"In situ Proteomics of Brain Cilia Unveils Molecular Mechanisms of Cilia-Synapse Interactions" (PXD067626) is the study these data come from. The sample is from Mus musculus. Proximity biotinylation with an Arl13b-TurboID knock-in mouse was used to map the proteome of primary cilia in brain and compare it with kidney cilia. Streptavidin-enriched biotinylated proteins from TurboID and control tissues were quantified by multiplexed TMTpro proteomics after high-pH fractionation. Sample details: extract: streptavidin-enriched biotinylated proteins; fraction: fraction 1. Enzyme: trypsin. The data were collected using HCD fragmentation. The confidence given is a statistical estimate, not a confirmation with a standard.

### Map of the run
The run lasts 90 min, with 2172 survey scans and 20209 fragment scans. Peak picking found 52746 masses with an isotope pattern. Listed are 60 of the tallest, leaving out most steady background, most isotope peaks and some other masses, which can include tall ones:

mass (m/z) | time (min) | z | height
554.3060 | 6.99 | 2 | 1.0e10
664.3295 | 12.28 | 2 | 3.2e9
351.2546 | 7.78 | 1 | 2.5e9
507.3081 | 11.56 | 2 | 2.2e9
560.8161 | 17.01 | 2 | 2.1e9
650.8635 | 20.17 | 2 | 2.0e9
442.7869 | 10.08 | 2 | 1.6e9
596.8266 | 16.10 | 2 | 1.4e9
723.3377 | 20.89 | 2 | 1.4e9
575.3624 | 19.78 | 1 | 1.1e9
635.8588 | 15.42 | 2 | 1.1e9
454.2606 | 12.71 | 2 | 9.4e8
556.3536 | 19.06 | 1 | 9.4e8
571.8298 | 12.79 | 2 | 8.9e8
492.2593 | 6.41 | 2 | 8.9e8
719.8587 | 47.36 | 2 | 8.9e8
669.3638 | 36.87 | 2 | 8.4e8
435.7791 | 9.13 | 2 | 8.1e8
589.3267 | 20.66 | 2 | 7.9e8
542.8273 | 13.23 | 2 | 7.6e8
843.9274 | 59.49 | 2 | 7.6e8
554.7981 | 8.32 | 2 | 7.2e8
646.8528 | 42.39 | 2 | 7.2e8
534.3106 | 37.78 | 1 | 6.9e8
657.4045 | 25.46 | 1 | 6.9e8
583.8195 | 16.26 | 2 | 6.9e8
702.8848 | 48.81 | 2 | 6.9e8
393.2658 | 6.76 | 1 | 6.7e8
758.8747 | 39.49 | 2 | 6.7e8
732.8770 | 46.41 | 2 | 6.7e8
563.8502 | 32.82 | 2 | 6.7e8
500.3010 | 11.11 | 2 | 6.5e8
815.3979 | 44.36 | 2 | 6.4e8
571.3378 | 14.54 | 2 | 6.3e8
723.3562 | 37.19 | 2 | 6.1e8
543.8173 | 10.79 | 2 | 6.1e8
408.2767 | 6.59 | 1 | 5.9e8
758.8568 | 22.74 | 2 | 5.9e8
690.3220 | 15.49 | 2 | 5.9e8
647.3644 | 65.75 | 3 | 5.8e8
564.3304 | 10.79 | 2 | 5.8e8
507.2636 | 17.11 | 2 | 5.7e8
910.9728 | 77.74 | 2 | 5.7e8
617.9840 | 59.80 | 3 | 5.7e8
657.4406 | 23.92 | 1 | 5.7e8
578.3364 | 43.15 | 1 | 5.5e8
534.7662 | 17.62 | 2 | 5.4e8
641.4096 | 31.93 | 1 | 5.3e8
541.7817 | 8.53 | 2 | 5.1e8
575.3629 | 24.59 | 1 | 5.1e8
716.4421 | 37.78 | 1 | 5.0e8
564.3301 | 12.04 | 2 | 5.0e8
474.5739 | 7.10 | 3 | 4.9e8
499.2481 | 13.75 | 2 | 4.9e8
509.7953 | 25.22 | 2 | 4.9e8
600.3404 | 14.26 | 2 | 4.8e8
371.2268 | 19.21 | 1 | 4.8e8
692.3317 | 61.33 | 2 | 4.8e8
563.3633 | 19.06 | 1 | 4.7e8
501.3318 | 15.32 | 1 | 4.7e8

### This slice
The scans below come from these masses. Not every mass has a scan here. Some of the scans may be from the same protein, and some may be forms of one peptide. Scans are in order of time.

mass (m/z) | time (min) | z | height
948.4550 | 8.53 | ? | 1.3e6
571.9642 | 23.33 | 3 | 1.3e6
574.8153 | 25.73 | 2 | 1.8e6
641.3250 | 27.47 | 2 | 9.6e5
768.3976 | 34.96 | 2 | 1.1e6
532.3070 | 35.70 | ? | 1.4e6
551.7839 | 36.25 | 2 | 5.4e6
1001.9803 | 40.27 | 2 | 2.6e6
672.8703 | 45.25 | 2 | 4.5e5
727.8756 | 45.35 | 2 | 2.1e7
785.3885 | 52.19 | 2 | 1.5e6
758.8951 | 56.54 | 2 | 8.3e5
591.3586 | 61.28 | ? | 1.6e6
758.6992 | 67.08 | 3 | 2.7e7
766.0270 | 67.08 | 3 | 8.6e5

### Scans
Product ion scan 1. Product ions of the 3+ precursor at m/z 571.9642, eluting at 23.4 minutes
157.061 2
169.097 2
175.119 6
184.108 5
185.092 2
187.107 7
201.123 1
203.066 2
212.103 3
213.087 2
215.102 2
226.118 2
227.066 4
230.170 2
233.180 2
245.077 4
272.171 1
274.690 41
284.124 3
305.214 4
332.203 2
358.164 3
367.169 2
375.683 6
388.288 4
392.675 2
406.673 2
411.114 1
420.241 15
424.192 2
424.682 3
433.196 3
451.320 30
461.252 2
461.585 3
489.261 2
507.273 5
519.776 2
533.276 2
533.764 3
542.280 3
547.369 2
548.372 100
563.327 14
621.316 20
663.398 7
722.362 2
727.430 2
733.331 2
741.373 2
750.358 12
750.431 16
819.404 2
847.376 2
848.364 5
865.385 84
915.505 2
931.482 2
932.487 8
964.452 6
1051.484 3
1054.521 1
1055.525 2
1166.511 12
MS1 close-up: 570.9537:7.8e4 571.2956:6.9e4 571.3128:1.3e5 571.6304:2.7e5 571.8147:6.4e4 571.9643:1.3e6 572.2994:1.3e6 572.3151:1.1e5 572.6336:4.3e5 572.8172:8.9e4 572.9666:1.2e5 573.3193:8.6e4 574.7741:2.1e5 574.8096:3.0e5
Annotated peaks:
548.372  y2
865.385  b5
274.690  y2^2
451.320  y1
621.316  b3
750.431  y4
420.241  b1
750.358  b4
1166.511  b8
187.107  int(VS)
663.398  y3
964.452  b6
507.273  b2
848.364  b5-NH3
245.077  int(ED)
227.066  int(ED-H2O)
305.214  tag ion
1051.484  b7
722.362  a4
185.092  int(DP-CO)
332.203  y3^2
169.097  int(VS-H2O)
847.376  b5-H2O
733.331  b4-NH3
203.066  int(SD)
215.102  int(DV)
489.261  b2-H2O
213.087  int(DP)
First choice: (+304.21)-DSNEDVSDPK(+304.21) (firm, 99%)
Source protein: von Willebrand factor A domain-containing protein 8 (Vwa8, Q8CC88)

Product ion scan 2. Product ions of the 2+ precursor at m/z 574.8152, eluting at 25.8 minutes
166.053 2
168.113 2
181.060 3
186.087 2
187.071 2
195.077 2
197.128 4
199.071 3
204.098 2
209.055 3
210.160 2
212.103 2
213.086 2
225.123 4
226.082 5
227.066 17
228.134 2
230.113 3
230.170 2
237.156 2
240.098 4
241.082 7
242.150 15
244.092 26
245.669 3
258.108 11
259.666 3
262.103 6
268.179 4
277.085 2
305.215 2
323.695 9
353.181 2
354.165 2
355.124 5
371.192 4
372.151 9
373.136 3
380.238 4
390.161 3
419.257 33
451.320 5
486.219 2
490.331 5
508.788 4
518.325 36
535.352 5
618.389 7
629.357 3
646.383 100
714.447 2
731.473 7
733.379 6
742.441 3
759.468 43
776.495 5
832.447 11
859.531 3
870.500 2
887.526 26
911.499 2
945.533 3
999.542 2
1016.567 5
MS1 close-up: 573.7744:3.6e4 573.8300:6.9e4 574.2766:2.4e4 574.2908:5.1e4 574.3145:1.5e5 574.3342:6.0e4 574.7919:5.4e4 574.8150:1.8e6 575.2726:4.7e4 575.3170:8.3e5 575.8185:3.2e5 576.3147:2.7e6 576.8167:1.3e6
Annotated peaks:
646.383  b3
759.468  b4
518.325  b2
419.257  b1
244.092  y2-H2O
887.526  b5
242.150  int(QL)
258.108  int(QE)
372.151  y3-H2O
731.473  a4
618.389  a3
262.103  y2
490.331  a2
1016.567  b6
240.098  int(QE-H2O)
371.192  int(LQE)
859.531  a5
742.441  b4-NH3
390.161  y3
230.113  int(QE-CO)
373.136  y3-NH3
629.357  b3-NH3
228.134  int(VQ)
870.500  b5-NH3
486.219  y4-NH3
305.215  tag ion
353.181  int(LQE-H2O)
999.542  b6-NH3
First choice: (+304.21)-NVQLQEN (firm, 99%)
Source protein: Serine/threonine-protein phosphatase PP1-gamma catalytic subunit (Ppp1cc, P63087)

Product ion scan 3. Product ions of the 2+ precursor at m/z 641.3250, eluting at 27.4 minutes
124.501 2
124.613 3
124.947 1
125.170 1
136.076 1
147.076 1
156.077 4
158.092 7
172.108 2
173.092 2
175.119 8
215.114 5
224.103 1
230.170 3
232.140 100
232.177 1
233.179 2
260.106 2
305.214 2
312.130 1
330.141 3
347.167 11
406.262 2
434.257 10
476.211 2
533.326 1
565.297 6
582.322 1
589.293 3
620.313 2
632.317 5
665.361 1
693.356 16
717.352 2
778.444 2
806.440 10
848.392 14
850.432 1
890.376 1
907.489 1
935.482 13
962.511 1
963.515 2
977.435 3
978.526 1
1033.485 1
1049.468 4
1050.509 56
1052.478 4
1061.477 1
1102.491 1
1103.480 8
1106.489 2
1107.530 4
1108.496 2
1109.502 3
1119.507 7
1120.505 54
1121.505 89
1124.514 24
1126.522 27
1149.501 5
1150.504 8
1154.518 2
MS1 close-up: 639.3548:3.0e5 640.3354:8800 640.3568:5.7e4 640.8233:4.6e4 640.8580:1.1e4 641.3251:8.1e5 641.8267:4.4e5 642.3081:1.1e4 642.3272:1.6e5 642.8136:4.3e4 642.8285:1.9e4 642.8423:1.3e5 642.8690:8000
Annotated peaks:
232.140  y2
1050.509  b6
693.356  b3
848.392  y7
935.482  b5
347.167  y3
434.257  b1
806.440  b4
175.119  y1
158.092  y1-NH3
565.297  b2
632.317  p-H2O^2
215.114  y2-NH3
1107.530  b7
330.141  y3-NH3
589.293  y5
717.352  y6
305.214  tag ion
476.211  y4
778.444  a4
406.262  a1
260.106  int(MQ)
665.361  a3
907.489  a5
1033.485  b6-NH3
First choice: (+304.21)-EMQLEDGR (firm, 99%)
Source protein: von Willebrand factor A domain-containing protein 8 (Vwa8, Q8CC88)

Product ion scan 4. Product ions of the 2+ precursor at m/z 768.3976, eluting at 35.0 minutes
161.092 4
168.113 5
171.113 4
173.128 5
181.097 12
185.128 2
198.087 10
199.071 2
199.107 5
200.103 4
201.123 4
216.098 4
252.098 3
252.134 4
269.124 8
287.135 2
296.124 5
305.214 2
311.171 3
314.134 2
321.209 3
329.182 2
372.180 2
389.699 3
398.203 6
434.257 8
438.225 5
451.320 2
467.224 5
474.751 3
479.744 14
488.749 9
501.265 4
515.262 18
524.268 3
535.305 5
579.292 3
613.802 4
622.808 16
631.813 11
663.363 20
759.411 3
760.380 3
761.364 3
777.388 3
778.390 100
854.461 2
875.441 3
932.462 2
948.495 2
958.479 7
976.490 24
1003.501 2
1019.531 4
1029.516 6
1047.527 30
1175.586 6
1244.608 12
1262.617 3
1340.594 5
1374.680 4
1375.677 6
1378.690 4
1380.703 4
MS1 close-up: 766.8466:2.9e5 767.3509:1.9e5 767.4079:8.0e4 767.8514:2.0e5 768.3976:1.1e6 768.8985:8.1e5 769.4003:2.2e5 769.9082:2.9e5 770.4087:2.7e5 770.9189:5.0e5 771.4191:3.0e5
Annotated peaks:
778.390  b4
1047.527  b7
976.490  b6
663.363  b3
181.097  int(PT-H2O)
1244.608  b9-H2O
198.087  int(QS-H2O)
434.257  b1
269.124  int(AQS-H2O)
958.479  b6-H2O
1175.586  b8
398.203  int(PTAQ)
1029.516  b7-H2O
296.124  int(DPT-H2O)
173.128  int(SL-CO)
199.107  int(PT)
535.305  b2
161.092  y2
216.098  int(QS)
1019.531  a7
171.113  int(PT-CO)
201.123  int(SL)
200.103  int(AQ)
311.171  int(QSL-H2O)
760.380  b4-H2O
1262.617  b9
875.441  b5
761.364  b4-NH3
948.495  a6
287.135  int(AQS)
305.214  tag ion
314.134  int(DPT)
329.182  int(QSL)
185.128  int(LA)
First choice: (+304.21)-ETQDPTAQSLAA (firm, 99%)
Source protein: von Willebrand factor A domain-containing protein 8 (Vwa8, Q8CC88)

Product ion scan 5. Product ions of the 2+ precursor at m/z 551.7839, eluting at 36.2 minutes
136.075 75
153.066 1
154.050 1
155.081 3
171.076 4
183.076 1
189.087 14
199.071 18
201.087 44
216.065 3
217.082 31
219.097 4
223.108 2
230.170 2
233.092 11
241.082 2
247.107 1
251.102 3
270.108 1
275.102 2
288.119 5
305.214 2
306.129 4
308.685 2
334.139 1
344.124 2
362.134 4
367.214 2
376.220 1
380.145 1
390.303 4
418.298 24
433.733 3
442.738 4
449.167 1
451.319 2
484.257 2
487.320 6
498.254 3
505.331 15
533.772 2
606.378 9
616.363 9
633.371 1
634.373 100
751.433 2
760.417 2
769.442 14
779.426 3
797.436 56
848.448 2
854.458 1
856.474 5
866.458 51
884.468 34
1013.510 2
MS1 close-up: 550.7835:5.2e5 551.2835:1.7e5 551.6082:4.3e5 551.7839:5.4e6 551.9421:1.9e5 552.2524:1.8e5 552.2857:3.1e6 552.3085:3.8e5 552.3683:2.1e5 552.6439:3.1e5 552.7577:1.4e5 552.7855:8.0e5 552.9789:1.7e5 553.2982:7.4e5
Annotated peaks:
634.373  b3
136.075  imm(Y)
797.436  b4
866.458  b5-H2O
201.087  y2-H2O
884.468  b5
217.082  int(SE)
418.298  b1
199.071  int(SE-H2O)
505.331  b2
769.442  a4
189.087  int(SE-CO)
233.092  int(YS-H2O)
606.378  a3
616.363  b3-H2O
487.320  b2-H2O
856.474  a5
288.119  y3-H2O
306.129  y3
390.303  a1
362.134  int(SEY-H2O)
219.097  y2
779.426  b4-H2O
251.102  int(YS)
305.214  tag ion
1013.510  b6
223.108  int(YS-CO)
380.145  int(SEY)
First choice: (+304.21)-ISEYSEA (firm, 99%)
Source protein: Probable ATP-dependent RNA helicase DDX46 (Ddx46, Q569Z5)

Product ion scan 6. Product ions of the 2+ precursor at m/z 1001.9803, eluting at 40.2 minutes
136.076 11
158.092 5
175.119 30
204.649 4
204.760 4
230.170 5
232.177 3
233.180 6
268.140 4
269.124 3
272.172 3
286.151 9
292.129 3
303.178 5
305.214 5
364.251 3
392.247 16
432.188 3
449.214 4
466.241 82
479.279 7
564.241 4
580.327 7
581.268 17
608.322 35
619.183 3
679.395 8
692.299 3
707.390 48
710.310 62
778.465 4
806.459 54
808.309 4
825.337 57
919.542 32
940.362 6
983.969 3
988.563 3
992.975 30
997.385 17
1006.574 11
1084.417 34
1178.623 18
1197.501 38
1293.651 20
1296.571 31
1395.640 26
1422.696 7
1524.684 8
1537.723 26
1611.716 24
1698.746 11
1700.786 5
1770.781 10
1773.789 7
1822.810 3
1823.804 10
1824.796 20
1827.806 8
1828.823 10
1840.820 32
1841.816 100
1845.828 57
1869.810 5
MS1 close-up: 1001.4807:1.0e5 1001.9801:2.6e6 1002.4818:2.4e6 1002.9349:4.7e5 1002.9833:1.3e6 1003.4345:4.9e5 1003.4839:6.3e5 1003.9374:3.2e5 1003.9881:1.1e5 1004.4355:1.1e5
Annotated peaks:
466.241  y3
710.310  y5
825.337  y6
806.459  b5
707.390  b4
1197.501  y10
608.322  b3
1084.417  y9
919.542  b6
1296.571  y11
175.119  y1
992.975  p-H2O^2
1537.723  b12
1395.640  y12
1611.716  y14
1293.651  b10
1178.623  b9
581.268  y4
997.385  y8
392.247  b1
1006.574  b7
136.076  imm(Y)
286.151  y2-NH3
1524.684  y13
679.395  a4
479.279  b2
1422.696  b11
580.327  a3
940.362  y7
305.214  tag ion
1700.786  b13
303.178  y2
158.092  y1-NH3
449.214  y3-NH3
778.465  a5
808.309  y6-NH3
564.241  y4-NH3
364.251  a1
292.129  int(YQ)
988.563  b7-H2O
692.299  y5-H2O
First choice: (+304.21)-SSEVVLSGDDEDYQR (firm, 99%)
Source protein: AHNAK nucleoprotein (Ahnak, E9Q616)

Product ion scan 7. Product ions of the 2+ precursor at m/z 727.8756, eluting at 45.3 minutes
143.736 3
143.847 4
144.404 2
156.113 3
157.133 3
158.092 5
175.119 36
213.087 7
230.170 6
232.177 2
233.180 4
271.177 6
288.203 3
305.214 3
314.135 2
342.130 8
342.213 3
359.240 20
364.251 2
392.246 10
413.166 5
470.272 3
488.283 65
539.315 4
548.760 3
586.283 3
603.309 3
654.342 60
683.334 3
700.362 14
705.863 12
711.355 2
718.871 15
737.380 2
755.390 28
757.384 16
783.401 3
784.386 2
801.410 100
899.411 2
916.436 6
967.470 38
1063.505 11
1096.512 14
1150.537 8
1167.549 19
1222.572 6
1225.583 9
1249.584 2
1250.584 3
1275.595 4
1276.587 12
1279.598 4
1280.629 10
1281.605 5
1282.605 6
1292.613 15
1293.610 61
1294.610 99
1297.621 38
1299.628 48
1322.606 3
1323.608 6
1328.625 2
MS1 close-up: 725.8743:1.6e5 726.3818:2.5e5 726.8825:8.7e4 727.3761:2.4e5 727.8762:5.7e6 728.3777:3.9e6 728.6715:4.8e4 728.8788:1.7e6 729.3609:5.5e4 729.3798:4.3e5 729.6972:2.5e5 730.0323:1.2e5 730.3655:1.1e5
Annotated peaks:
801.410  y7
488.283  y4
654.342  b3
967.470  b6
175.119  y1
755.390  b4
359.240  y3
1167.549  b8
718.871  p-H2O^2
1096.512  b7
700.362  y6
1063.505  y9
392.246  b1
1280.629  b9
342.130  int(PDE)
213.087  int(PD)
916.436  y8
271.177  y2-NH3
158.092  y1-NH3
413.166  int(PDEA)
539.315  b2
305.214  tag ion
470.272  y4-H2O
603.309  y5
683.334  y6-NH3
783.401  y7-H2O
288.203  y2
342.213  y3-NH3
586.283  y5-NH3
737.380  b4-H2O
364.251  a1
784.386  y7-NH3
899.411  y8-NH3
314.135  int(DTP)
First choice: (+304.21)-SFDTPDEAIR (firm, 99%)
Source protein: 4-aminobutyrate aminotransferase, mitochondrial (Abat, P61922)

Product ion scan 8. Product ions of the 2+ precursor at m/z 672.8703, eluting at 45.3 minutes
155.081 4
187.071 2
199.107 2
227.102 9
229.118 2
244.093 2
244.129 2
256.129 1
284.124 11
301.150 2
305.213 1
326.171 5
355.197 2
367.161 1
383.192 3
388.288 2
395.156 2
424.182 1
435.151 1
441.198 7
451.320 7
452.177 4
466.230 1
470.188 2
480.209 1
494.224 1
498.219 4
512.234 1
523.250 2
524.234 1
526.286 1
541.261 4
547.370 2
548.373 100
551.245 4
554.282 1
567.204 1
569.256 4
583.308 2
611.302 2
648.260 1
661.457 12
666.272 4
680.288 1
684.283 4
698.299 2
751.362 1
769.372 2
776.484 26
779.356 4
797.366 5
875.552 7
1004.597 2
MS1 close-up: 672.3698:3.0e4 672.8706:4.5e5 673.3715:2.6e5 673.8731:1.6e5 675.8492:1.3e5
Annotated peaks:
548.373  y2
776.484  y4
661.457  y3
284.124  int(EGP)
227.102  int(PE)
451.320  y1
875.552  y5
441.198  int(PEVD)
797.366  b8
326.171  int(PEV)
452.177  b5-H2O
551.245  b6-H2O
779.356  b8-H2O
684.283  b7
541.261  a6
569.256  b6
155.081  int(GP)
666.272  b7-H2O
383.192  int(GPEV)
470.188  b5
769.372  a8
199.107  int(PE-CO)
244.093  b3
187.071  b2
1004.597  y6
229.118  int(EV)
554.282  int(PEVDI)
305.213  tag ion
First choice: GEGPEVDIPK(+304.21) (firm, 99%)
Source protein: AHNAK nucleoprotein (Ahnak, E9Q616)

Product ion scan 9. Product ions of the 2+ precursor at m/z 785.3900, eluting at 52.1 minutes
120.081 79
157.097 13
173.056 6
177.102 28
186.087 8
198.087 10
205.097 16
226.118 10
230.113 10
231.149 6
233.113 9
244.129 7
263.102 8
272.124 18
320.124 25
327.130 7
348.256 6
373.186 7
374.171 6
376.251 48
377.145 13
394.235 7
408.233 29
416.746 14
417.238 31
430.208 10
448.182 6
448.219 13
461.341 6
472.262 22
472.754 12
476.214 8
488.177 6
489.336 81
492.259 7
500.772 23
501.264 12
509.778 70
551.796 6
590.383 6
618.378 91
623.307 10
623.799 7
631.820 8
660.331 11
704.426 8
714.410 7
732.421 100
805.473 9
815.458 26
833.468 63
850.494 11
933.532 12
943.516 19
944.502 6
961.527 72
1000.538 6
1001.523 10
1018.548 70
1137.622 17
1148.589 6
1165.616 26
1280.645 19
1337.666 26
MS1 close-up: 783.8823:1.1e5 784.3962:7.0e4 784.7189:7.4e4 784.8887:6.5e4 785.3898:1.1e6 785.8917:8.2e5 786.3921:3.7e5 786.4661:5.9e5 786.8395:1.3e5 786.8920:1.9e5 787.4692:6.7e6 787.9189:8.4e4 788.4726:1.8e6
Annotated peaks:
732.421  b4
618.378  b3
489.336  b2
120.081  imm(F)
961.527  b6
1018.548  b7
833.468  b5
376.251  b1
177.102  int(GF-CO)
1337.666  b10
1165.616  b8
815.458  b5-H2O
320.124  int(GFD)
943.516  b6-H2O
1280.645  b9
272.124  y3-H2O
1137.622  a8
205.097  int(GF)
157.097  int(GV)
377.145  int(GFDG)
933.532  a6
1001.523  b7-NH3
230.113  int(TQ)
233.113  y2
805.473  a5
263.102  int(FD)
186.087  int(QG)
704.426  a4
714.410  b4-H2O
461.341  a2
348.256  a1
590.383  a3
1000.538  b7-H2O
173.056  int(DG)
944.502  b6-NH3
448.182  int(QGFD)
1148.589  b8-NH3
First choice: (+304.21)-AIENTQGFDGVD (firm, 99%)
Source protein: E3 ubiquitin-protein ligase NEDD4 (Nedd4, P46935)

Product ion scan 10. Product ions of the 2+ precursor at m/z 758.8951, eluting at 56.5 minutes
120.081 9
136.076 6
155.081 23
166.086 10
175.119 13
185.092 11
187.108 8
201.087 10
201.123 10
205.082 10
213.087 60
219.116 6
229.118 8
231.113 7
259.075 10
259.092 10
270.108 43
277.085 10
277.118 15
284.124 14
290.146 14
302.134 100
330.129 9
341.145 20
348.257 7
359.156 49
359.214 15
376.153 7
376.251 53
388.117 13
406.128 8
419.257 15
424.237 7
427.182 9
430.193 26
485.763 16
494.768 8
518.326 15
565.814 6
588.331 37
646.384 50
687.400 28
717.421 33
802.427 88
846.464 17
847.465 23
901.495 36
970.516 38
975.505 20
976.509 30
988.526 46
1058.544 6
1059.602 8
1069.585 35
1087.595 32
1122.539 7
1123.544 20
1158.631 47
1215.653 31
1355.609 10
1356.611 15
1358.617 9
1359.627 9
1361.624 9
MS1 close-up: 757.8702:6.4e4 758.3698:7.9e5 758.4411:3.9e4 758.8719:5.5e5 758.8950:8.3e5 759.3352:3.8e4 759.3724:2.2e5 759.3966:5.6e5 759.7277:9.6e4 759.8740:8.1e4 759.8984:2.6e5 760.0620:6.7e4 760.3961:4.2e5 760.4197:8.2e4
Annotated peaks:
302.134  y3
802.427  b5
213.087  int(PD)
376.251  b1
359.156  y4
1158.631  b9
988.526  b7
270.108  int(GPD)
970.516  b7-H2O
588.331  b3
901.495  b6
1069.585  b8-H2O
1087.595  b8
1215.653  b10
687.400  b4
430.193  y5
155.081  int(GP)
341.145  y4-H2O
284.124  y3-H2O
185.092  int(PD-CO)
205.082  y2
330.129  int(DVD)
427.182  int(PDVD)
187.108  int(VS)
1059.602  a8
348.257  a1
First choice: (+304.21)-APDVDVSVAGPDA (firm, 99%)
Source protein: AHNAK nucleoprotein (Ahnak, E9Q616)

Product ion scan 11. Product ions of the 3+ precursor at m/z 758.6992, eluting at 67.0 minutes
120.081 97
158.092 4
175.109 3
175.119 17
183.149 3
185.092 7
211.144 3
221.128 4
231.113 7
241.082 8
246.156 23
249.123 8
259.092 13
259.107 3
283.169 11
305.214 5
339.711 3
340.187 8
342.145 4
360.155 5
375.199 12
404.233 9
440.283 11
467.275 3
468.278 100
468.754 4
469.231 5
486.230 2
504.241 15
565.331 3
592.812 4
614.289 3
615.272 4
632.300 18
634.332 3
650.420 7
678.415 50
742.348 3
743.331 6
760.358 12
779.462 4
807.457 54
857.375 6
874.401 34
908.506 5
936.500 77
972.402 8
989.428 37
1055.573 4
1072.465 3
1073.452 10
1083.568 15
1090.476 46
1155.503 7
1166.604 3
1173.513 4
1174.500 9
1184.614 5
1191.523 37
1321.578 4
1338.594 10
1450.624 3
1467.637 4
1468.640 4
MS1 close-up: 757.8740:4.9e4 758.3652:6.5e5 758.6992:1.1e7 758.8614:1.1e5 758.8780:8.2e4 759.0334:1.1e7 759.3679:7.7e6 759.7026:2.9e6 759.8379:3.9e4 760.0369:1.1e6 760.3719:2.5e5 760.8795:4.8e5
Annotated peaks:
468.278  b1
120.081  imm(F)
936.500  b5
807.457  b4
678.415  b3
1090.476  y9
989.428  y8
1191.523  y10
874.401  y7
246.156  y2
632.300  y5
175.119  y1
1083.568  b6
504.241  y4
259.092  int(EE)
375.199  y3
760.358  y6
440.283  a1
1338.594  y11
1073.452  y9-NH3
1174.500  y10-NH3
249.123  int(FT)
340.187  int(PLE)
241.082  int(EE-H2O)
972.402  y8-NH3
650.420  a3
231.113  int(FT-H2O)
743.331  y6-NH3
857.375  y7-NH3
908.506  a5
469.231  int(PLEE)
305.214  tag ion
1184.614  b7
779.462  a4
221.128  int(FT-CO)
1321.578  y11-NH3
1468.640  y12 iso1
615.272  y5-NH3
158.092  y1-NH3
1055.573  a6
1467.637  y12
1173.513  y10-H2O
565.331  b2
1072.465  y9-H2O
614.289  y5-H2O
183.149  int(PL-CO)
211.144  int(PL)
742.348  y6-H2O
1166.604  b7-H2O
486.230  y4-H2O
First choice: (+304.21)-YPLEEFTTDNQQEEAR (firm, 99%)
Source protein: 4-aminobutyrate aminotransferase, mitochondrial (Abat, P61922)

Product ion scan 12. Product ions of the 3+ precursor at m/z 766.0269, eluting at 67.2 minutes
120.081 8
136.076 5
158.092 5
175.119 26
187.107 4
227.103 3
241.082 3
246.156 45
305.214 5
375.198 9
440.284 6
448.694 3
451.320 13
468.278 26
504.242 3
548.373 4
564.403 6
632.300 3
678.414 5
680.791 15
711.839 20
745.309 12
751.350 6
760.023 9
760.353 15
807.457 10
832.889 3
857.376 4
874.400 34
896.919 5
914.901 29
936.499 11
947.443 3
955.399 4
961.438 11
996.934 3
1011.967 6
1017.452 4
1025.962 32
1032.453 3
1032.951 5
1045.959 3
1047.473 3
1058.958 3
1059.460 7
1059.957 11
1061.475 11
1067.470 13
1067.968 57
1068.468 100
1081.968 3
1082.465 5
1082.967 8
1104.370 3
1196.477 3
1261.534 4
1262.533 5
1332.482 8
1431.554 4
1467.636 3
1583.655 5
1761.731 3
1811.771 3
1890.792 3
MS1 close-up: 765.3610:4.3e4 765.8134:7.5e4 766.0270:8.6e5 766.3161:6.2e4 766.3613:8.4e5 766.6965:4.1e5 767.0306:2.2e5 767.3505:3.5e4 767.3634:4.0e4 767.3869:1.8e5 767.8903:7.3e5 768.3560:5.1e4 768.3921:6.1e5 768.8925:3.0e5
Compared with scan 11, the neutral mass is about 21.98 Da heavier. Shared peaks include scan 11's b5, y1, y2, y3, y4, y5, y6 and y7.
Annotated peaks:
246.156  y2
874.400  y7
914.901  y15^2
175.119  y1
468.278  b1
680.791  y11^2
760.353  y6
745.309  y12^2
936.499  b5
807.457  b4
760.023  p-H2O^3
375.198  y3
120.081  imm(F)
440.284  a1
305.214  tag ion
678.414  b3
158.092  y1-NH3
136.076  imm(Y)
857.376  y7-NH3
1196.477  y10-NH3
1811.771  y15-NH3
632.300  y5
504.242  y4
First choice: (+304.21)-YPLEEFTTDNQQEEAR with a sodium ion in place of a proton (+21.982 Da); the site is not settled (good, 90%)
Source protein: 4-aminobutyrate aminotransferase, mitochondrial (Abat, P61922)

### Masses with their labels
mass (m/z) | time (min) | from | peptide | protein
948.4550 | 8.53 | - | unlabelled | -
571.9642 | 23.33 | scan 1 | (+304.21)-DSNEDVSDPK(+304.21) | Vwa8
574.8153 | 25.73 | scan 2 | (+304.21)-NVQLQEN | Ppp1cc
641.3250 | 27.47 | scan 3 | (+304.21)-EMQLEDGR | Vwa8
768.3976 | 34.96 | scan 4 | (+304.21)-ETQDPTAQSLAA | Vwa8
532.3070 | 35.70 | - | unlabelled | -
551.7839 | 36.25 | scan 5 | (+304.21)-ISEYSEA | Ddx46
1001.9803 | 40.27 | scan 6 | (+304.21)-SSEVVLSGDDEDYQR | Ahnak
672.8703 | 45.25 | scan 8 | GEGPEVDIPK(+304.21) | Ahnak
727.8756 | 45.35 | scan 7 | (+304.21)-SFDTPDEAIR | Abat
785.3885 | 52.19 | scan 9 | (+304.21)-AIENTQGFDGVD | Nedd4
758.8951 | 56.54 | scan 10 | (+304.21)-APDVDVSVAGPDA | Ahnak
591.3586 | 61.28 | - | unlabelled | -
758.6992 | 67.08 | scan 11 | (+304.21)-YPLEEFTTDNQQEEAR | Abat
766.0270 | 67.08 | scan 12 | (+304.21)-YPLEEFTTDNQQEEAR with a sodium ion in place of a proton (+21.982 Da); the site is not settled | Abat

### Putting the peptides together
- Scans 1, 3 and 4: 3 peptides of von Willebrand factor A domain-containing protein 8 (Vwa8, Q8CC88). These scans cover residues 196-203, 643-654 and 1543-1552 of its 1905 residues.
- Scans 6, 8 and 10: 3 peptides of AHNAK nucleoprotein (Ahnak, E9Q616). These scans cover residues 110-124, 1520-1529 and 4837-4849 of its 5656 residues.
- Scans 7, 11 and 12: 2 peptides of 4-aminobutyrate aminotransferase, mitochondrial (Abat, P61922). These scans cover residues 253-268 and 441-450 of its 500 residues.